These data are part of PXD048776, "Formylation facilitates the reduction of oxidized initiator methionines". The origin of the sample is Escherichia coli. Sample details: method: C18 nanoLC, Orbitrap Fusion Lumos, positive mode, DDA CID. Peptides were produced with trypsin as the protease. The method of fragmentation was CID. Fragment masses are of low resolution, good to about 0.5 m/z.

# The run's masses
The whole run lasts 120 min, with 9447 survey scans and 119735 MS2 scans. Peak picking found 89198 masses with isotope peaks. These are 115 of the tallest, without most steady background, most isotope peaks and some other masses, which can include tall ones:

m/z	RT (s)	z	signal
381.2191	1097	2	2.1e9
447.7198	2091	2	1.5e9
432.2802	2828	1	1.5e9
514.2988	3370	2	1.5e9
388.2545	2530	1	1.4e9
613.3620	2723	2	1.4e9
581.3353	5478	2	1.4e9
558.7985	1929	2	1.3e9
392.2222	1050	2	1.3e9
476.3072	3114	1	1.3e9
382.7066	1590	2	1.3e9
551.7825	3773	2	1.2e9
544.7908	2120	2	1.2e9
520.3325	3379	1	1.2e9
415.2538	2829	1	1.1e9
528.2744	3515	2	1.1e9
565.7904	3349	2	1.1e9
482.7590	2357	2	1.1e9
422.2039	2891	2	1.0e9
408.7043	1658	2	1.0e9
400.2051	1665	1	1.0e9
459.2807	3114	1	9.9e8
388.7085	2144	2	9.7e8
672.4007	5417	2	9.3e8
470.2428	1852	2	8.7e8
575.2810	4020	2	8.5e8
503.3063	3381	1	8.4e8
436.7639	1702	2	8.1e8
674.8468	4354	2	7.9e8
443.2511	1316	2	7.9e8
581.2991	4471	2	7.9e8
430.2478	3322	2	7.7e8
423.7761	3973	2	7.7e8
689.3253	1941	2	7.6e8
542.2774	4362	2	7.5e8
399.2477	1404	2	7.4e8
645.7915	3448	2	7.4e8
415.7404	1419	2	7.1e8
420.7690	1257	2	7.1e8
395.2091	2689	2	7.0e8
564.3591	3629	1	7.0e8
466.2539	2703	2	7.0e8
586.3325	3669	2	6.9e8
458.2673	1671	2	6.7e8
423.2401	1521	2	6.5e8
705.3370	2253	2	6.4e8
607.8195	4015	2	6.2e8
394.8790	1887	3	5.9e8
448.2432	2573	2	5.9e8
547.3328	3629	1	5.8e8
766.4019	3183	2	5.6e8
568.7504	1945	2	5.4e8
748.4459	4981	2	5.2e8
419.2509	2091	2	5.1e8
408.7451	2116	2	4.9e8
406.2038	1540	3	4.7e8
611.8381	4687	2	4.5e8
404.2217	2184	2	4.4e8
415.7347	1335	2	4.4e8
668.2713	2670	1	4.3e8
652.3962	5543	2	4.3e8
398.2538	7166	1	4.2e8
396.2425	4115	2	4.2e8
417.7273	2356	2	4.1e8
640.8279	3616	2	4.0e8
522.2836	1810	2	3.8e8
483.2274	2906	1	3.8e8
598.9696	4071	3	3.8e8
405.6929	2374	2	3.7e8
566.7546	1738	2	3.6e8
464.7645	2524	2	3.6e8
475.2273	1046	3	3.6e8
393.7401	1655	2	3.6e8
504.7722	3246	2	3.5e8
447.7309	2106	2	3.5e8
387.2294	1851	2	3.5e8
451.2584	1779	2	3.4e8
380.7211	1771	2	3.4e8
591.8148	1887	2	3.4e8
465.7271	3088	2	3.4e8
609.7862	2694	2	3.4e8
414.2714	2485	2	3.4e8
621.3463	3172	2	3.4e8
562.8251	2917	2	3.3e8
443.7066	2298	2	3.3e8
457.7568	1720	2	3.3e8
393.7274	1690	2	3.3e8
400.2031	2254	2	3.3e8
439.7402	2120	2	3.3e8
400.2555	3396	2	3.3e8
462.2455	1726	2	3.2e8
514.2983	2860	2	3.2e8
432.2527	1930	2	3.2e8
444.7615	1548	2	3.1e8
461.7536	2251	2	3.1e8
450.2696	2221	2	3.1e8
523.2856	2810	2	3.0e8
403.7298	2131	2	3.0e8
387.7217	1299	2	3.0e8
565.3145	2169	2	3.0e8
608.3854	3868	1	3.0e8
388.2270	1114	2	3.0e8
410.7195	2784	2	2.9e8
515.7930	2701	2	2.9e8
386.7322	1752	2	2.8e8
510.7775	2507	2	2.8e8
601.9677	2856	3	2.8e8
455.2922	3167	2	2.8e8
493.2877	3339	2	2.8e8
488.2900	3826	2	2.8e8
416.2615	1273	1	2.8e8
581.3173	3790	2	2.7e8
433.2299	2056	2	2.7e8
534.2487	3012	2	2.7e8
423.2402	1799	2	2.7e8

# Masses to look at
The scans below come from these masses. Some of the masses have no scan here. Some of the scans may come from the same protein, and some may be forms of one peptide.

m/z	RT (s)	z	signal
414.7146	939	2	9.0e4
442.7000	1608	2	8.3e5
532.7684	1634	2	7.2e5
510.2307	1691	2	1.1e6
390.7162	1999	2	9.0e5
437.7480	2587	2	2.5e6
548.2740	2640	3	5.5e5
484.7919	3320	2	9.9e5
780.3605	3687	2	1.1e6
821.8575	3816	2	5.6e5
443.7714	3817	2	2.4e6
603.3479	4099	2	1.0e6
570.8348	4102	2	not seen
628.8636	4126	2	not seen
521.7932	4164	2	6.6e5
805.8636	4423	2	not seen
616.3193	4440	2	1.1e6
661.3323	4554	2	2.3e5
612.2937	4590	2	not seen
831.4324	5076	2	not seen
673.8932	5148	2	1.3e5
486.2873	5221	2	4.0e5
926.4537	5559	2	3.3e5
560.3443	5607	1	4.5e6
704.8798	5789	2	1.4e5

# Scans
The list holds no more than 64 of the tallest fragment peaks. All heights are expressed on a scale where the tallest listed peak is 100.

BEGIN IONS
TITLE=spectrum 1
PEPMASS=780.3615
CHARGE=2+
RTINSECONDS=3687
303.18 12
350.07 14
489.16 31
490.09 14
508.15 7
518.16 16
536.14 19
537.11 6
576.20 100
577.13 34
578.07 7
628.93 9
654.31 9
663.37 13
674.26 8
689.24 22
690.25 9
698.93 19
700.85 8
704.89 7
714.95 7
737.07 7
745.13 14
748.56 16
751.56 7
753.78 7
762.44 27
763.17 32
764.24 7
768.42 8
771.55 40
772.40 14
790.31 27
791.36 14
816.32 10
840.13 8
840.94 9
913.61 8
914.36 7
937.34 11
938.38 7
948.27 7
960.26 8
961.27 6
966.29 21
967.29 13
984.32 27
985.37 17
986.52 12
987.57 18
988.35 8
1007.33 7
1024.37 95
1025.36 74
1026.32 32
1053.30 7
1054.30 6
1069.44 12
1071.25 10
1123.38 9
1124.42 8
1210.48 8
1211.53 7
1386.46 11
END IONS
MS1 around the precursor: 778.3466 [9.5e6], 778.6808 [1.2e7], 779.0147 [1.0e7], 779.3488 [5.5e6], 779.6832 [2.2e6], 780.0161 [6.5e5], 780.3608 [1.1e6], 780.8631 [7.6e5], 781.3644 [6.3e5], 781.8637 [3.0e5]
Best match: YADSVSM[Oxidation]TLSWQR
Est. probability: 0.99
Matched peaks:
576.20  y4+
1024.37  y8+
1025.36  y8+ M+1
771.55  p-H2O++
577.13  y4+ M+1
489.16  y3+
984.32  b9+
790.31  y6+
689.24  y5+
966.29  b9-H2O+
698.93  y12++
536.14  b5+
985.37  b9+ M+1
518.16  b5-H2O+
791.36  y6+ M+1
350.07  b3+
490.09  y3+ M+1
967.29  b9-H2O+ M+1
663.37  y11++
303.18  y2+
937.34  y7+
1071.25  b10+
1123.38  y9+
654.31  y11-H2O++
690.25  y5+ M+1
1210.48  y10+
1124.42  y9+ M+1
508.15  a5+
1053.30  b10-H2O+
938.38  y7+ M+1
1211.53  y10+ M+1
1007.33  y8-NH3+
537.11  b5+ M+1

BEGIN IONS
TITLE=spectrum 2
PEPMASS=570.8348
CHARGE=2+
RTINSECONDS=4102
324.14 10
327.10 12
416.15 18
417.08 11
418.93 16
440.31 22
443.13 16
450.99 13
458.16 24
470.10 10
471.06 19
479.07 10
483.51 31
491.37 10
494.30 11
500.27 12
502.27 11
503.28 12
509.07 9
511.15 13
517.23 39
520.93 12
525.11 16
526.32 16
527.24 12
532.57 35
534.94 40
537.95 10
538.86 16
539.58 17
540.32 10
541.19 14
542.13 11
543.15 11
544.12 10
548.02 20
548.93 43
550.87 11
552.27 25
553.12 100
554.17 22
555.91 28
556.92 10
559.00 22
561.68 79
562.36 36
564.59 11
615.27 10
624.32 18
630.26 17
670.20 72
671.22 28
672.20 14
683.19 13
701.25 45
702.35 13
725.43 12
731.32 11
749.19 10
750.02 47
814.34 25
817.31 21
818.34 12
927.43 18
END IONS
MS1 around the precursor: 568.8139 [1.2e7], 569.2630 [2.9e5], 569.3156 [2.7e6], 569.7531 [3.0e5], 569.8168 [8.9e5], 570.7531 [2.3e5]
Best match: VNLIALTPDGK
Est. probability: 0.99
Matched peaks:
561.68  p-H2O++
701.25  y7+
517.23  y5+
814.34  y8+
440.31  b4+
927.43  y9+
416.15  y4+
624.32  b6+
630.26  y6+
702.35  y7+ M+1
511.15  b5+
327.10  b3+
725.43  b7+

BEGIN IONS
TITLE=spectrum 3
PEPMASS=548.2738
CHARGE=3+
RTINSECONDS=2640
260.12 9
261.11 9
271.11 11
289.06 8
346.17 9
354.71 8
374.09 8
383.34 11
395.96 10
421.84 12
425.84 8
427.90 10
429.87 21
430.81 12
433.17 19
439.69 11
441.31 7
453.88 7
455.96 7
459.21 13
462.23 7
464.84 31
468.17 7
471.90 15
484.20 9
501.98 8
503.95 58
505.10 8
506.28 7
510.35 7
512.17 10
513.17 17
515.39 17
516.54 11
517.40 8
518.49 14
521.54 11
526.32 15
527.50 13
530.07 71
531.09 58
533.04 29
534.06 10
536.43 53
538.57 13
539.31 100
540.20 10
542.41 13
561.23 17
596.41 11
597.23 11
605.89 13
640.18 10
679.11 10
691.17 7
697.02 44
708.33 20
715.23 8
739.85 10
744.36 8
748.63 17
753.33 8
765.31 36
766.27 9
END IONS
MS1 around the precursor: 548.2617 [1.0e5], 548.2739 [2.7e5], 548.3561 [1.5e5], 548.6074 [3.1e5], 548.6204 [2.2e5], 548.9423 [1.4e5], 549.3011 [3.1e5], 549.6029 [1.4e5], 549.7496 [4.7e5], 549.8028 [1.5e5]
Best match: EKNELTYGFQSAQK
Est. probability: 0.99
Matched peaks:
765.31  y7+
464.84  y8++
708.33  y6+
433.17  y4+
515.39  y9++
561.23  y5+
605.89  b10++
383.34  y7++
439.69  b7++
766.27  y7+ M+1
346.17  y3+
484.20  b4-NH3+
715.23  b6+
354.71  y6++
468.17  b8++

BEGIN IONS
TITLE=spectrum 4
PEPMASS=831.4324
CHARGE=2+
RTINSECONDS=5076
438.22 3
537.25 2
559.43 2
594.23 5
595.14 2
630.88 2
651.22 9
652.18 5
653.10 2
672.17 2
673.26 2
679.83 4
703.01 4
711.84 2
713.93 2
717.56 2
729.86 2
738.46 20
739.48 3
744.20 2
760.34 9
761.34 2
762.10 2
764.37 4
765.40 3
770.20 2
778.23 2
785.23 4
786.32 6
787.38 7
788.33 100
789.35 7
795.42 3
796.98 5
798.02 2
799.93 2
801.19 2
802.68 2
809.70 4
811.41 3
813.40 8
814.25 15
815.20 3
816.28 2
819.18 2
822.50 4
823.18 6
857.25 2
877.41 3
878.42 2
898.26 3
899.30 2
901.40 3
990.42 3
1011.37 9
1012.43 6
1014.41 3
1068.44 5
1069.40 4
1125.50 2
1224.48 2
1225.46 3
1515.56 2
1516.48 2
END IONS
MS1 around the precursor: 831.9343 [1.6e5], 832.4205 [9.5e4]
Best match: DAPC[Carbamidomethyl]EVILLGGVYQK
Est. probability: 0.99
Matched peaks:
738.46  y13++
651.22  y6+
1011.37  b9+
1012.43  b9+ M+1
594.23  y5+
652.18  y6+ M+1
1068.44  b10+
764.37  y7+
785.23  b7+
822.50  p-H2O++
1069.40  b10+ M+1
438.22  y3+
877.41  y8+
990.42  y9+
898.26  b8+
765.40  y7+ M+1
672.17  b6+
595.14  y5+ M+1
899.30  b8+ M+1
537.25  y4+
1125.50  b11+

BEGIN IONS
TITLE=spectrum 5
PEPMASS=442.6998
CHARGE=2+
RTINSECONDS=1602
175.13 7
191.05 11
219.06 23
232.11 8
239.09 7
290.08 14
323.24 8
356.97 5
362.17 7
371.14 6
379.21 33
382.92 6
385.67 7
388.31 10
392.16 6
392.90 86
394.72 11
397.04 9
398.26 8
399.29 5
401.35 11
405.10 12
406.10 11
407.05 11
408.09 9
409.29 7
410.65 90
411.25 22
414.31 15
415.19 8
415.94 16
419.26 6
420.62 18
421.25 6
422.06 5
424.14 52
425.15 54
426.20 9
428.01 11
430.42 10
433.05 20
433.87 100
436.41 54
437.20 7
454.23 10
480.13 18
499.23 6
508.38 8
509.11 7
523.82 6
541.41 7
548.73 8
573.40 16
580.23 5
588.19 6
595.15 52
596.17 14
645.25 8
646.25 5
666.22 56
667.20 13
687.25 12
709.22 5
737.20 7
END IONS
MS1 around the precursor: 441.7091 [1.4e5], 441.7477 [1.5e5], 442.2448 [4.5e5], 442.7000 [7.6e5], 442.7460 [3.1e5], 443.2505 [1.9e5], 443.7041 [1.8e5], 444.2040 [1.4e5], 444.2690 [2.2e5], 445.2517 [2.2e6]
Best match: M[Oxidation]AADTFGR
Est. probability: 0.99
Matched peaks:
433.87  p-H2O++
666.22  y6+
595.15  y5+
379.21  y3+
219.06  b2+
480.13  y4+
290.08  b3+
596.17  y5+ M+1
667.20  y6+ M+1
405.10  b4+
191.05  a2+
232.11  y2+
362.17  y3-NH3+
175.13  y1+

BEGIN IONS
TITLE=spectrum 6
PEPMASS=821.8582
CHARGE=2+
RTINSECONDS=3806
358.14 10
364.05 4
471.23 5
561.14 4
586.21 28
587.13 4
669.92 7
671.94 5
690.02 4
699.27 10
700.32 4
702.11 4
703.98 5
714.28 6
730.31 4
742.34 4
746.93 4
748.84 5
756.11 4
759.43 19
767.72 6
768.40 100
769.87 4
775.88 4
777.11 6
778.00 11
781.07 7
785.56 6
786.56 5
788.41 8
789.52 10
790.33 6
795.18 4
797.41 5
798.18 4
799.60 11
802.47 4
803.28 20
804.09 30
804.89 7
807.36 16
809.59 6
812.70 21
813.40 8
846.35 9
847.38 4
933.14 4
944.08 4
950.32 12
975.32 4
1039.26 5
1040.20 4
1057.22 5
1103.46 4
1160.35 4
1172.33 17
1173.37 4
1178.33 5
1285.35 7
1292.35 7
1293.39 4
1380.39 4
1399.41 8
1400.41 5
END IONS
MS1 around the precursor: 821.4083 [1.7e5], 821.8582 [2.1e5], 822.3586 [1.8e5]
Best match: DM[Dioxidation]TC[Carbamidomethyl]QEFIDLNPK
Est. probability: 0.85
Alternative assignments: another sequence or form [0.15]
Matched peaks:
586.21  y5+
812.70  p-H2O++
1172.33  b9+
699.27  y6+
358.14  y3+
846.35  y7+
1399.41  b11+
1285.35  b10+
471.23  y4+
1057.22  b8+
1039.26  b8-H2O+
1400.41  b11+ M+1
587.13  y5+ M+1
700.32  y6+ M+1
1173.37  b9+ M+1
847.38  y7+ M+1
1103.46  y9+
975.32  y8+
944.08  b7+

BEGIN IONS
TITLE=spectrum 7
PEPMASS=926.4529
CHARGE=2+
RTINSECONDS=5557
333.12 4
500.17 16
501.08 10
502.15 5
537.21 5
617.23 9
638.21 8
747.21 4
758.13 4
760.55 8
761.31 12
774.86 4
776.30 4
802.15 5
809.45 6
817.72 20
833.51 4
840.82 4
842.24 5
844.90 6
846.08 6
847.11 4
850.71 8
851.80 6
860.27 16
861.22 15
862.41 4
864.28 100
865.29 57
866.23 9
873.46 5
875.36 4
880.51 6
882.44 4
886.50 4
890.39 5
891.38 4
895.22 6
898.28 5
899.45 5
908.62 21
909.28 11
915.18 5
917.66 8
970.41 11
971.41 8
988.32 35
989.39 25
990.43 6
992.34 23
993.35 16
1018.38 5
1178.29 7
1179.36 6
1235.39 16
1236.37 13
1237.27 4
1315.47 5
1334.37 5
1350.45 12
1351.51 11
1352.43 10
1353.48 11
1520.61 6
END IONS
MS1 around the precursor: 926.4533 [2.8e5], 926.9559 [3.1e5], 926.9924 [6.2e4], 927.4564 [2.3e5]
Best match: AFIGIDGWQPETGFTGR
Est. probability: 0.99
Matched peaks:
864.28  y8+
865.29  y8+ M+1
988.32  b9+
989.39  b9+ M+1
992.34  y9+
817.72  y15++
860.27  b8+
1235.39  y11+
993.35  y9+ M+1
1236.37  y11+ M+1
761.31  y14++
1350.45  y12+
1351.51  y12+ M+1
970.41  b9-H2O+
617.23  b6+
638.21  y6+
1178.29  y10+
1520.61  y14+
1179.36  y10+ M+1
842.24  b8-H2O+
537.21  y5+
1315.47  b12+
502.15  b5+
333.12  y3+

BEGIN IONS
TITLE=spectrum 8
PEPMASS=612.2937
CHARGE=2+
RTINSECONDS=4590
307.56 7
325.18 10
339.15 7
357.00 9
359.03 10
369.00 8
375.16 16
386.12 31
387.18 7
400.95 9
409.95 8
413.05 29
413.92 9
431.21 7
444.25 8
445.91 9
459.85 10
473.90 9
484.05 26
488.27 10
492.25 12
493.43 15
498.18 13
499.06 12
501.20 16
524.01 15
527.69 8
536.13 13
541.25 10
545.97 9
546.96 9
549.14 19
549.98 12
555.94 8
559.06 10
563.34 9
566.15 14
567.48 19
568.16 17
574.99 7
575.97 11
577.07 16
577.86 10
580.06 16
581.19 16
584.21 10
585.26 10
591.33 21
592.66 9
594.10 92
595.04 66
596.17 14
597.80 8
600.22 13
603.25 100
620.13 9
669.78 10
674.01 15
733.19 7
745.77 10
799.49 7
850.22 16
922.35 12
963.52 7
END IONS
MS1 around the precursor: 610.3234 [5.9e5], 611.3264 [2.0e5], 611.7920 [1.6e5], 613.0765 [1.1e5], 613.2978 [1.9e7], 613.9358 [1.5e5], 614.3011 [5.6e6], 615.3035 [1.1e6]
Best match: unknown

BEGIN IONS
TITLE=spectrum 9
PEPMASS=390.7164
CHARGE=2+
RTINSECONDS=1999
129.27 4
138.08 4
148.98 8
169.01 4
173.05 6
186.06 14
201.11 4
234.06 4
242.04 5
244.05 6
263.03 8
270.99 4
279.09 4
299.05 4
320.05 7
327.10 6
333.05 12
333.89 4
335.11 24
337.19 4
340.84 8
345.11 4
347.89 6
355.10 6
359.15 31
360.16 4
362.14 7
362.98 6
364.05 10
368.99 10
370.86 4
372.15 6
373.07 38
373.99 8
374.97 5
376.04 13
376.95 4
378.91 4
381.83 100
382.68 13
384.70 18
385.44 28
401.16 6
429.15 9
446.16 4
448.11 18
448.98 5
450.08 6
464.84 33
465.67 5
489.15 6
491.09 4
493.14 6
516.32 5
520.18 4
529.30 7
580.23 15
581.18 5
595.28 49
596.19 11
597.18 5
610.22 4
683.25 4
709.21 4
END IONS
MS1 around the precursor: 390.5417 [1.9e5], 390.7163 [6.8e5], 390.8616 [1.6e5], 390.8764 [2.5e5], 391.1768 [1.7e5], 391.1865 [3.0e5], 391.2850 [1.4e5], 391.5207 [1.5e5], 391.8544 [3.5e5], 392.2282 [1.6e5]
Best match: ANFITSK
Est. probability: 0.99
Matched peaks:
381.83  p-H2O++
595.28  y5+
335.11  y3+
448.11  y4+
186.06  b2+
333.05  b3+
596.19  y5+ M+1
429.15  b4-NH3+
529.30  b5-H2O+
448.98  y4+ M+1
169.01  b2-NH3+
446.16  b4+
234.06  y2+

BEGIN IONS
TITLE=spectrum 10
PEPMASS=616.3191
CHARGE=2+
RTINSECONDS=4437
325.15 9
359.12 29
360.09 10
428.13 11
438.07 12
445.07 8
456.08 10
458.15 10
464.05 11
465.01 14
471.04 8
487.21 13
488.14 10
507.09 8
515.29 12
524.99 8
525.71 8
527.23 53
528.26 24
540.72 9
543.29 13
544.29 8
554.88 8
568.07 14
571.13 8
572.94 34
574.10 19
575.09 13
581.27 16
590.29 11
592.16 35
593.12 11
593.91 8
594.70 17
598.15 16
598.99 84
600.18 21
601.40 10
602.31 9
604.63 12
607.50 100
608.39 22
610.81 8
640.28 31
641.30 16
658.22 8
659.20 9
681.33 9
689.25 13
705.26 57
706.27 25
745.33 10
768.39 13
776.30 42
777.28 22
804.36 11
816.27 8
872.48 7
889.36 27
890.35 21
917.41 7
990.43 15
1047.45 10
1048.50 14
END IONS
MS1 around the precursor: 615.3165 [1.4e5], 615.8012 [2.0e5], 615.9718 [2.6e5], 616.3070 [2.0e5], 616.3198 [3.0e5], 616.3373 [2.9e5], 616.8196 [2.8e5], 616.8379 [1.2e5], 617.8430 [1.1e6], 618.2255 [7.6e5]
Best match: SPGTLSDWLQK
Est. probability: 0.99
Matched peaks:
607.50  p-H2O++
776.30  y6+
572.94  y10++
640.28  b7-H2O+
889.36  y7+
777.28  y6+ M+1
641.30  b7-H2O+ M+1
990.43  y8+
689.25  y5+
543.29  b6+
438.07  b5-H2O+
456.08  b5+
1047.45  y9+
325.15  b4-H2O+
445.07  y7++
658.22  b7+
816.27  a8+
872.48  y7-NH3+

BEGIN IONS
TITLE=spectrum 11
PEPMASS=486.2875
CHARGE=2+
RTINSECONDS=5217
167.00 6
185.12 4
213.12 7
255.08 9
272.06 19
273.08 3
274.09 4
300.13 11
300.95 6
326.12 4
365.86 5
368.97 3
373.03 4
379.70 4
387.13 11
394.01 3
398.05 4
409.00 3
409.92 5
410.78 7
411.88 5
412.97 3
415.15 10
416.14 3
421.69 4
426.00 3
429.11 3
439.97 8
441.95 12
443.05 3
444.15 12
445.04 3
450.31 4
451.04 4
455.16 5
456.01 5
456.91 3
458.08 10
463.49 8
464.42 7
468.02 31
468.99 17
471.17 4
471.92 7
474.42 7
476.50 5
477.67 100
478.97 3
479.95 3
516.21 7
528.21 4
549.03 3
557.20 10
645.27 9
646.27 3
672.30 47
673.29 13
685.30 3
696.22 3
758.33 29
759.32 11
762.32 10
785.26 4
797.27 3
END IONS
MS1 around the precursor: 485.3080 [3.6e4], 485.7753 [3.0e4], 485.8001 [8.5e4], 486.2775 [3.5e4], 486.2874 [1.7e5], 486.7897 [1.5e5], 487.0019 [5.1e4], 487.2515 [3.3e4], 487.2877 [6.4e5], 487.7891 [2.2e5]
Best match: WLDLGIVR
Est. probability: 0.99
Matched peaks:
477.67  p-H2O++
672.30  y6+
272.06  a2+
673.29  y6+ M+1
444.15  y4+
300.13  b2+
387.13  y3+ or a3+
415.15  b3+
557.20  y5+
528.21  b4+
274.09  y2+
416.14  b3+ M+1
797.27  b7+
445.04  y4+ M+1

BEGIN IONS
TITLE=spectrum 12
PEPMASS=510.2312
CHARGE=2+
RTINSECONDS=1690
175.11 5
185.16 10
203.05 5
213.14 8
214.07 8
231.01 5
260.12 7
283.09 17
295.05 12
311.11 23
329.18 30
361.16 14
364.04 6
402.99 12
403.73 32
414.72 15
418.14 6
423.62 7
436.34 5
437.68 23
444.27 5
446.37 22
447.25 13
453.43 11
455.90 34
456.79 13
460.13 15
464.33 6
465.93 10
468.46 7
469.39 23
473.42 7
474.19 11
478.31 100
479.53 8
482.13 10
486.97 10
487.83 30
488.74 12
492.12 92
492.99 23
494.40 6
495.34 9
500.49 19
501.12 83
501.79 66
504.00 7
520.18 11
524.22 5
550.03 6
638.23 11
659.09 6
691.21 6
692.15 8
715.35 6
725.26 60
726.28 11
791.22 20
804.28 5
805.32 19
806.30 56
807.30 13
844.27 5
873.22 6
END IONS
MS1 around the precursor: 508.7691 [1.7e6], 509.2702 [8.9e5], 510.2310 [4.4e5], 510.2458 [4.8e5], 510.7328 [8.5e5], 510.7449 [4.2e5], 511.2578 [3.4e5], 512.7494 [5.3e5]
Best match: M[Oxidation]M[Oxidation]SNYTLK
Est. probability: 0.99
Matched peaks:
501.12  p-H2O++
725.26  y6+
361.16  y3+
295.05  b2+
726.28  y6+ M+1
638.23  y5+
260.12  y2+
364.04  b3-H2O+
659.09  b5+
873.22  b7+
524.22  y4+

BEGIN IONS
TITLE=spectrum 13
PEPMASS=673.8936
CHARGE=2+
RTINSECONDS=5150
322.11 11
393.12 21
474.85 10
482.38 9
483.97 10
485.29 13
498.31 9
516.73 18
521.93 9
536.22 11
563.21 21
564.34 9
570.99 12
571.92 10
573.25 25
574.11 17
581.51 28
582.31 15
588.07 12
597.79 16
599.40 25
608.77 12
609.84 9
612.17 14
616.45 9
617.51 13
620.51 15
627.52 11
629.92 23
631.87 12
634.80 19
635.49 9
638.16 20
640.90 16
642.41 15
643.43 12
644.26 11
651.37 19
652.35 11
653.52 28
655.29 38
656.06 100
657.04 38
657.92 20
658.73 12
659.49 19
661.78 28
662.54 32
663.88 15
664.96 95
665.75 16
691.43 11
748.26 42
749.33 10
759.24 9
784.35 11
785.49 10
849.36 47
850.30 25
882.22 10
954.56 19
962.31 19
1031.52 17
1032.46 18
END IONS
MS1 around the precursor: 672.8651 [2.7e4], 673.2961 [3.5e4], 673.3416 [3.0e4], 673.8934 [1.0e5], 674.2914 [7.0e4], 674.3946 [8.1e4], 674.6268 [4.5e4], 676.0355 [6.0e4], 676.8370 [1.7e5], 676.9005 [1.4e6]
Best match: LASLLTGQGLAFR
Est. probability: 0.99
Matched peaks:
656.06  b7+
664.96  p-H2O++
849.36  y8+
748.26  y7+
657.04  b7+ M+1
599.40  b6+
850.30  y8+ M+1
563.21  y5+
393.12  y3+
962.31  y9+
954.56  b10+
691.43  y6+
322.11  y2+
784.35  b8+
749.33  y7+ M+1
564.34  y5+ M+1
498.31  b5+

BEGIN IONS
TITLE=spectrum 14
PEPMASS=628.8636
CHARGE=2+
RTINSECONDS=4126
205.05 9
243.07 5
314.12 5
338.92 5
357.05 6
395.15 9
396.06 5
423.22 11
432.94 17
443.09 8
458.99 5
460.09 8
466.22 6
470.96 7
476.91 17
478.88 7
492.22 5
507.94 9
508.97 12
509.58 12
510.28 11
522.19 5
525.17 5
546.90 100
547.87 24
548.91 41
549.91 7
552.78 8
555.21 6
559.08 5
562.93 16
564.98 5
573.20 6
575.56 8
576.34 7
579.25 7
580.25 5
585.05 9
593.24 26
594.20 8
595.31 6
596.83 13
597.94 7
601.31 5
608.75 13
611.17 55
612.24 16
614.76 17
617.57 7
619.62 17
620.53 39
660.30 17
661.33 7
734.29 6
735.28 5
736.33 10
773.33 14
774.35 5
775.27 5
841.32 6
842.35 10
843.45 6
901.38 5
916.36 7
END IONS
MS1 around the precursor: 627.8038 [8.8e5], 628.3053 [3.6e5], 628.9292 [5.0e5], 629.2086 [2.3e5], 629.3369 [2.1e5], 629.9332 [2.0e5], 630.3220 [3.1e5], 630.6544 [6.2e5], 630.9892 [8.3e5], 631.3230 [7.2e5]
Best match: ELLQLSLQQGK
Est. probability: 0.90
Matched peaks:
660.30  y6+
773.33  y7+
507.94  y9++
579.25  b5-H2O+
661.33  y6+ M+1
573.20  y5+
466.22  b4-H2O+
901.38  y8+
774.35  y7+ M+1
243.07  b2+
314.12  y3-H2O+

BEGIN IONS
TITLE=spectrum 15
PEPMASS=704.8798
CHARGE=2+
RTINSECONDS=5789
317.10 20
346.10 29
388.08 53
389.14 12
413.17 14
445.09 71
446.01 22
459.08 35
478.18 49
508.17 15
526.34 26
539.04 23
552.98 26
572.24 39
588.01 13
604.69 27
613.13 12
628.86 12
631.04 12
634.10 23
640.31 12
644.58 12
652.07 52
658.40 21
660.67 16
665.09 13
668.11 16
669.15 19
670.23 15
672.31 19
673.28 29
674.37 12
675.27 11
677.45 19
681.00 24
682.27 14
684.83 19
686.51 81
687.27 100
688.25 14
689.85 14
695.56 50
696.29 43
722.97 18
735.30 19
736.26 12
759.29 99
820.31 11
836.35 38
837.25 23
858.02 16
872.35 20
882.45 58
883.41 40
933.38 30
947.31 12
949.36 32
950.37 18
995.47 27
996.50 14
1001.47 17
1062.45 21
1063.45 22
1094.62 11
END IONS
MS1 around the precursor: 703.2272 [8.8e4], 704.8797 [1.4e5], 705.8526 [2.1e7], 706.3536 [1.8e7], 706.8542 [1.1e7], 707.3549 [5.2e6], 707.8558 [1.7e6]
Best match: TDELITYLIGNR isolated at M+1
Est. probability: 0.60
Alternative assignments: another sequence or form [0.40]
Matched peaks:
695.56  p-H2O++
696.29  p-NH3++
572.24  y5+ or b5+
836.35  y7+
459.08  b4+ or y4+
949.36  y8+ or b8+
673.28  b6+
346.10  y3+ or b3+
837.25  y7+ M+1
1062.45  b9+ or y9+
735.30  y6+
674.37  b6+ M+1
736.26  y6+ M+1

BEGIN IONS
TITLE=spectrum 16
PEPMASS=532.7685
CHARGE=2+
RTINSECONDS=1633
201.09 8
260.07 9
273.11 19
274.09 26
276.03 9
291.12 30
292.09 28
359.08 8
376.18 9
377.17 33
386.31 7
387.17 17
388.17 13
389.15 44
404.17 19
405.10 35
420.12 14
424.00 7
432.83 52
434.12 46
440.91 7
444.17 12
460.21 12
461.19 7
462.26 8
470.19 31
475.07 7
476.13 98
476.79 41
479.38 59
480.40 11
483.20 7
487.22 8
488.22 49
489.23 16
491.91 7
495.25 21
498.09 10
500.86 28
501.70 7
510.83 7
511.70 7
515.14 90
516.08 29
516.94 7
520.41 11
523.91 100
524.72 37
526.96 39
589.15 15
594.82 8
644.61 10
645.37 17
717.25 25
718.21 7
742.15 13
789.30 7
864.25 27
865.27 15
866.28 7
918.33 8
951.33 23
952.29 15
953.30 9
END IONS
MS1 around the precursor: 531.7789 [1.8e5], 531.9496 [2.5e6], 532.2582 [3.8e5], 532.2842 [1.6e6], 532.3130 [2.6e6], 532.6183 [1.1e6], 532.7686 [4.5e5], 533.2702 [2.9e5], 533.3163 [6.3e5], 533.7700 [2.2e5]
Best match: ISM[Oxidation]QEALEK
Est. probability: 0.99
Matched peaks:
523.91  p-H2O++
476.13  b4+
432.83  y7++
389.15  y3+
864.25  y7+
717.25  y6+
951.33  y8+
865.27  y7+ M+1
952.29  y8+ M+1
589.15  y5+
460.21  y4+
276.03  y2+
359.08  y6++
201.09  b2+
918.33  b8+
718.21  y6+ M+1
789.30  b7+

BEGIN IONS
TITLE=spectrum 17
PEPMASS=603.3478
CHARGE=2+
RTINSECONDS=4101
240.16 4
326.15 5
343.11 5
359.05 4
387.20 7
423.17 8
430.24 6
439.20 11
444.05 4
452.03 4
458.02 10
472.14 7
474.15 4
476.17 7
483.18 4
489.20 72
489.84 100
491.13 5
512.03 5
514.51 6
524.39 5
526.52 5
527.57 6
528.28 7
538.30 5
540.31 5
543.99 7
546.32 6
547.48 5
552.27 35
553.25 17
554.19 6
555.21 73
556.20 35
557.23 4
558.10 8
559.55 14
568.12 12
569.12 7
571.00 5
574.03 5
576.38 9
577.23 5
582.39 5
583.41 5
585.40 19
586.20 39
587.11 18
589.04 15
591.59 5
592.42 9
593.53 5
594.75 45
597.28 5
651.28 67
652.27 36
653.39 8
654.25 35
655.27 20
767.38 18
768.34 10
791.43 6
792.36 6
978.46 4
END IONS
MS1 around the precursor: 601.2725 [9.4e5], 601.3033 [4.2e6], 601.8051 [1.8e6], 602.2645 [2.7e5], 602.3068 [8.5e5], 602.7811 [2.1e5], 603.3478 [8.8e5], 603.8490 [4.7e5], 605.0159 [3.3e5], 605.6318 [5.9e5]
Best match: IDPILVPDPAR
Est. probability: 0.99
Matched peaks:
555.21  y5+
489.20  y9++
651.28  b6+
594.75  p-H2O++
652.27  b6+ M+1
654.25  y6+
552.27  b5+
556.20  y5+ M+1
655.27  y6+ M+1
767.38  y7+
553.25  b5+ M+1
439.20  b4+
768.34  y7+ M+1
458.02  y4+
343.11  y3+

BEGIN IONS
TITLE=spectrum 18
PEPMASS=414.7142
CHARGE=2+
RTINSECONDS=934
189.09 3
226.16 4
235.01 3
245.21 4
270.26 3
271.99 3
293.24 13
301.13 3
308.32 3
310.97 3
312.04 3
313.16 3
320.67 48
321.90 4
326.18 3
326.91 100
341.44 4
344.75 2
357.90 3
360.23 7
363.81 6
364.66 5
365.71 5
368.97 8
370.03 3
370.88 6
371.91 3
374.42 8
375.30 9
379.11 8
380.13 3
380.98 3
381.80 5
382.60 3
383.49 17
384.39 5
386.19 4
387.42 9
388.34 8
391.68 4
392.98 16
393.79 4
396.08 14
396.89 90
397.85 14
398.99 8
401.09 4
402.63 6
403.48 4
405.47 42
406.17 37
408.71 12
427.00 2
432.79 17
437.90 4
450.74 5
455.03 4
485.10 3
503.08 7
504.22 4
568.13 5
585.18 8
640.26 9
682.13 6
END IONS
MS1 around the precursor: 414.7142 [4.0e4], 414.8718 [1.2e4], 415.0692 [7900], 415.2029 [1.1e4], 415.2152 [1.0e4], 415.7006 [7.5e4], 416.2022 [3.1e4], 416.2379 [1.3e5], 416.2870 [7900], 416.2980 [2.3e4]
Best match: TSHEINK
Est. probability: 0.95
Matched peaks:
320.67  y5++
405.47  p-H2O++
640.26  y5+
503.08  y4+
682.13  b6+
568.13  b5+
455.03  b4+
326.18  b3+
189.09  b2+

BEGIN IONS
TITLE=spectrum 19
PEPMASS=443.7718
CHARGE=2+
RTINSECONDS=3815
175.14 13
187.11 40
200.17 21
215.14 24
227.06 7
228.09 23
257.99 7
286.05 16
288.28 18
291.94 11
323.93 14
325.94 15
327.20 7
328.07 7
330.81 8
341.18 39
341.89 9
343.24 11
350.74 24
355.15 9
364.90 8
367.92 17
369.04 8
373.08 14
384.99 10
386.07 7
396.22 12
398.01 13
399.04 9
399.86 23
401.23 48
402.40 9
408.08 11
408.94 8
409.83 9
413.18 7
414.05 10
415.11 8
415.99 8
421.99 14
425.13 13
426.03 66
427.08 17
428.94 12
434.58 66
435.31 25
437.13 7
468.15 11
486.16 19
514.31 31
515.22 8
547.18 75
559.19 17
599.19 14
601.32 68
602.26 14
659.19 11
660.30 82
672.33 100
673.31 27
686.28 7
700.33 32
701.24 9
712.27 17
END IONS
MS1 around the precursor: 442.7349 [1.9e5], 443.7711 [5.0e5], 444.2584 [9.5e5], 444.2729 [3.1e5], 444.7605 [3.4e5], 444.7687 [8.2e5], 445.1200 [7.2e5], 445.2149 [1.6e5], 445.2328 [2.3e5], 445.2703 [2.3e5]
Best match: ADVSLILR
Est. probability: 0.99
Matched peaks:
601.32  y5+
434.58  p-H2O++
401.23  y3+
187.11  b2+
700.33  y6+
514.31  y4+
350.74  y6++
486.16  b5+
288.28  y2+
712.27  b7+
286.05  b3+
599.19  b6+
602.26  y5+ M+1
373.08  b4+
175.14  y1+
468.15  b5-H2O+
402.40  y3+ M+1
701.24  y6+ M+1
515.22  y4+ M+1
257.99  a3+

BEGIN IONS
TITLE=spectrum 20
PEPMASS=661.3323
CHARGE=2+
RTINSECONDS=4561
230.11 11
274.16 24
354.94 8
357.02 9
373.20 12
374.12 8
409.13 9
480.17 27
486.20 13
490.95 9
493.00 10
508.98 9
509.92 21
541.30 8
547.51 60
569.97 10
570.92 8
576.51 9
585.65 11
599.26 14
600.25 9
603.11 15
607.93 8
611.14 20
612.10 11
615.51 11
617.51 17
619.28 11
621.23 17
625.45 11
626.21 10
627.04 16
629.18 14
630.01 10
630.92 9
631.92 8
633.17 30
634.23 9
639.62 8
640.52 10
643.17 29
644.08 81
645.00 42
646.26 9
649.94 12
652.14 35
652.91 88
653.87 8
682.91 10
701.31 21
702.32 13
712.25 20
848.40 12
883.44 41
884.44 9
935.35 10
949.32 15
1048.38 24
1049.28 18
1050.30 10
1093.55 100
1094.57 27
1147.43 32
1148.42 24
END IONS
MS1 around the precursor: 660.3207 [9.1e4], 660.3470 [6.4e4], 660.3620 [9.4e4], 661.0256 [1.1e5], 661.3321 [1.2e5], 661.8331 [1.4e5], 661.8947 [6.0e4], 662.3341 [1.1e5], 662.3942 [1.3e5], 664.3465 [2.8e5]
Best match: [Gln->pyro-Glu]-QAGM[Oxidation]SFSQLVVR
Est. probability: 0.99
Matched peaks:
652.14  p-H2O++
1147.43  b11+
274.16  y2+
1048.38  b10+
1148.42  b11+ M+1
701.31  y6+
1049.28  b10+ M+1
621.23  b6+
949.32  b9+
603.11  b6-H2O+
486.20  y4+
373.20  y3+
848.40  y7+
935.35  y8+

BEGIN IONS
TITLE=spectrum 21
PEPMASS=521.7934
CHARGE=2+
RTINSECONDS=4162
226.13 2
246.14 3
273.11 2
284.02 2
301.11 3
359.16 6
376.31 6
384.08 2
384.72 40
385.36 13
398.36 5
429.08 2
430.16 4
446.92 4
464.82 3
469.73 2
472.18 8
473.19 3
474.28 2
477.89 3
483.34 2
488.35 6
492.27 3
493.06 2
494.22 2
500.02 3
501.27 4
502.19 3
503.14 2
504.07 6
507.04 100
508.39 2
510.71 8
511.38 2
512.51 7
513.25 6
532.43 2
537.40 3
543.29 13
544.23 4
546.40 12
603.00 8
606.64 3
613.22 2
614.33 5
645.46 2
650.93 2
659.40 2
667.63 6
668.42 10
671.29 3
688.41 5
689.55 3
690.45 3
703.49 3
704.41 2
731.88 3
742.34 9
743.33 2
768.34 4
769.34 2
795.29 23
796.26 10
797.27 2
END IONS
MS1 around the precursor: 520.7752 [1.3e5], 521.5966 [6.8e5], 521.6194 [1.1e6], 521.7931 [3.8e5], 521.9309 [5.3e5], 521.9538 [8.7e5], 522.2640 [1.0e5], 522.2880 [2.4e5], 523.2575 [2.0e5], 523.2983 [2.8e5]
Best match: NWQALALAR
Est. probability: 0.90
Matched peaks:
543.29  y5+
742.34  y7+
472.18  a4+
359.16  y3+
614.33  y6+
430.16  y4+
544.23  y5+ M+1
246.14  y2+
301.11  b2+
743.33  y7+ M+1
429.08  b3+
273.11  a2+
284.02  b2-NH3+
613.22  b5+

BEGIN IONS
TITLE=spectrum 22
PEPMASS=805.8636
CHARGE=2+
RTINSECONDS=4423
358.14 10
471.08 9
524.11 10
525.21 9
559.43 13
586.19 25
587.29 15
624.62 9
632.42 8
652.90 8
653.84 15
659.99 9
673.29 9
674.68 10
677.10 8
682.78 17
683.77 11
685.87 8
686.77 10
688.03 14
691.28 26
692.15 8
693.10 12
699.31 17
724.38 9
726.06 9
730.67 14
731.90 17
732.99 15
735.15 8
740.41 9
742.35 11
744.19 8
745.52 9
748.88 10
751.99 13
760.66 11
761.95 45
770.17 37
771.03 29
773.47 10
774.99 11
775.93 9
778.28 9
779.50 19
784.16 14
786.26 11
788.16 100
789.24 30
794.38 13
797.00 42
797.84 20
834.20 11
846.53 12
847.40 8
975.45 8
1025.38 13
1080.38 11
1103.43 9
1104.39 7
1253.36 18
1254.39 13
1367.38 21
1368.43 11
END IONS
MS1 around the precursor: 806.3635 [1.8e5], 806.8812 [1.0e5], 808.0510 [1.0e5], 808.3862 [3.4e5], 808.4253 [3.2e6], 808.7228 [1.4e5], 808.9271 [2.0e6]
Compared with scan 6, this peptide measures about 31.99 Da lighter. The peaks in common include scan 6's y3+, y4+, y5+, y6+, y8+ and y9+. Shifted by that mass: that scan's b8+ to 1025.38, b10+ to 1253.36, b11+ to 1367.38.
Best match: DMTC[Carbamidomethyl]QEFIDLNPK
Est. probability: 0.99
Matched peaks:
797.00  p-H2O++
586.19  y5+
1367.38  b11+
1253.36  b10+
699.31  y6+
682.78  y11++
1025.38  b8+
1254.39  b10+ M+1
1368.43  b11+ M+1
358.14  y3+
471.08  y4+
1103.43  y9+
632.42  y10++
975.45  y8+
1104.39  y9+ M+1

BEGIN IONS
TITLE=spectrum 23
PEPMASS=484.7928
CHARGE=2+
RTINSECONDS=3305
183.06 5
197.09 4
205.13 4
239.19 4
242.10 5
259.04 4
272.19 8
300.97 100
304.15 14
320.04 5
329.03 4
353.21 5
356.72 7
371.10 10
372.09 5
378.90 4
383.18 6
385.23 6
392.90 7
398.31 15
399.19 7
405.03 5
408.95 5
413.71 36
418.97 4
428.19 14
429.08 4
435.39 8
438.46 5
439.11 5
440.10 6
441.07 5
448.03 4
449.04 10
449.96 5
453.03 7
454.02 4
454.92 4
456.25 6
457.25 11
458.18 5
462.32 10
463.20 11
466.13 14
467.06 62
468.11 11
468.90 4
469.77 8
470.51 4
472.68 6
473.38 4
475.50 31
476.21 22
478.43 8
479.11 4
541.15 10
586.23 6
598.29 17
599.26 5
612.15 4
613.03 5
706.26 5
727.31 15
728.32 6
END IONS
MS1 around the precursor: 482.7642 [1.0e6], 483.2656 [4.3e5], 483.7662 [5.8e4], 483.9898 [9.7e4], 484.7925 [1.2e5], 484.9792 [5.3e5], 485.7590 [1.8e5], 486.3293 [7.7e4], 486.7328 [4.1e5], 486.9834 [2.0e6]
Best match: AAVEGIPALK
Est. probability: 0.98
Matched peaks:
413.71  y8++
475.50  p-H2O++
598.29  y6+
727.31  y7+
428.19  y4+
371.10  b4+
541.15  b6+ or y5+
728.32  y7+ M+1
599.26  y6+ M+1
429.08  y4+ M+1

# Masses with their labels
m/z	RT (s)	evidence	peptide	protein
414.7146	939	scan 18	TSHEINK	ydbK
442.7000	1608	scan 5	M[Oxidation]AADTFGR	ptrA
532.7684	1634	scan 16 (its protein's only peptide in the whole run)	ISM[Oxidation]QEALEK	fliP (rests on one peptide)
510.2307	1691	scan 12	M[Oxidation]M[Oxidation]SNYTLK	yciT
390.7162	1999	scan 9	ANFITSK	ydeP
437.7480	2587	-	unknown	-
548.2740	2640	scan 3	EKNELTYGFQSAQK	clpA
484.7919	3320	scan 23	AAVEGIPALK	mrcB
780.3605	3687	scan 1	YADSVSM[Oxidation]TLSWQR	folX
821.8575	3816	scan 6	DM[Dioxidation]TC[Carbamidomethyl]QEFIDLNPK	hdeB
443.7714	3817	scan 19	ADVSLILR	ptrA
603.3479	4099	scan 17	IDPILVPDPAR	murC
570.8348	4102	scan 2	VNLIALTPDGK	ydeP
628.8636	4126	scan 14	ELLQLSLQQGK	pspF
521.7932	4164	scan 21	NWQALALAR	ydbK
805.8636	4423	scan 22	DMTC[Carbamidomethyl]QEFIDLNPK	hdeB
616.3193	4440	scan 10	SPGTLSDWLQK	ptrA
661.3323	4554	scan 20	[Gln->pyro-Glu]-QAGM[Oxidation]SFSQLVVR	ddlB
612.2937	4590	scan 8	unknown	-
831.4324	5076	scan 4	DAPC[Carbamidomethyl]EVILLGGVYQK	yciT
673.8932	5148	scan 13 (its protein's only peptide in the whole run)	LASLLTGQGLAFR	vsr (rests on one peptide)
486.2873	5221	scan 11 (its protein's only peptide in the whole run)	WLDLGIVR	mrdB (rests on one peptide)
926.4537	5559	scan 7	AFIGIDGWQPETGFTGR	yciT
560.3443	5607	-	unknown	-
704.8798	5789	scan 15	TDELITYLIGNR isolated at M+1 (uncertain)	ptrA, if the peptide is right

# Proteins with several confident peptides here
- Scans 2 and 9: 2 peptides of Protein YdeP (ydeP, Q8XAX1). These scans cover residues 622-628 and 692-702 of its 759 residues.
- Scans 4, 7 and 12: 3 peptides of Uncharacterized HTH-type transcriptional regulator YciT (yciT, P76034). These scans cover residues 66-73, 127-141 and 163-179 of its 249 residues.
- Scans 5, 10 and 19: 3 peptides of Protease 3 (ptrA, Q8X6M8). These scans cover residues 247-254, 319-329 and 548-555 of its 962 residues. Scan 15 may belong here too.
- Scans 18 and 21: 2 peptides of Probable pyruvate-flavodoxin oxidoreductase (ydbK, P52647). These scans cover residues 172-178 and 601-609 of its 1174 residues.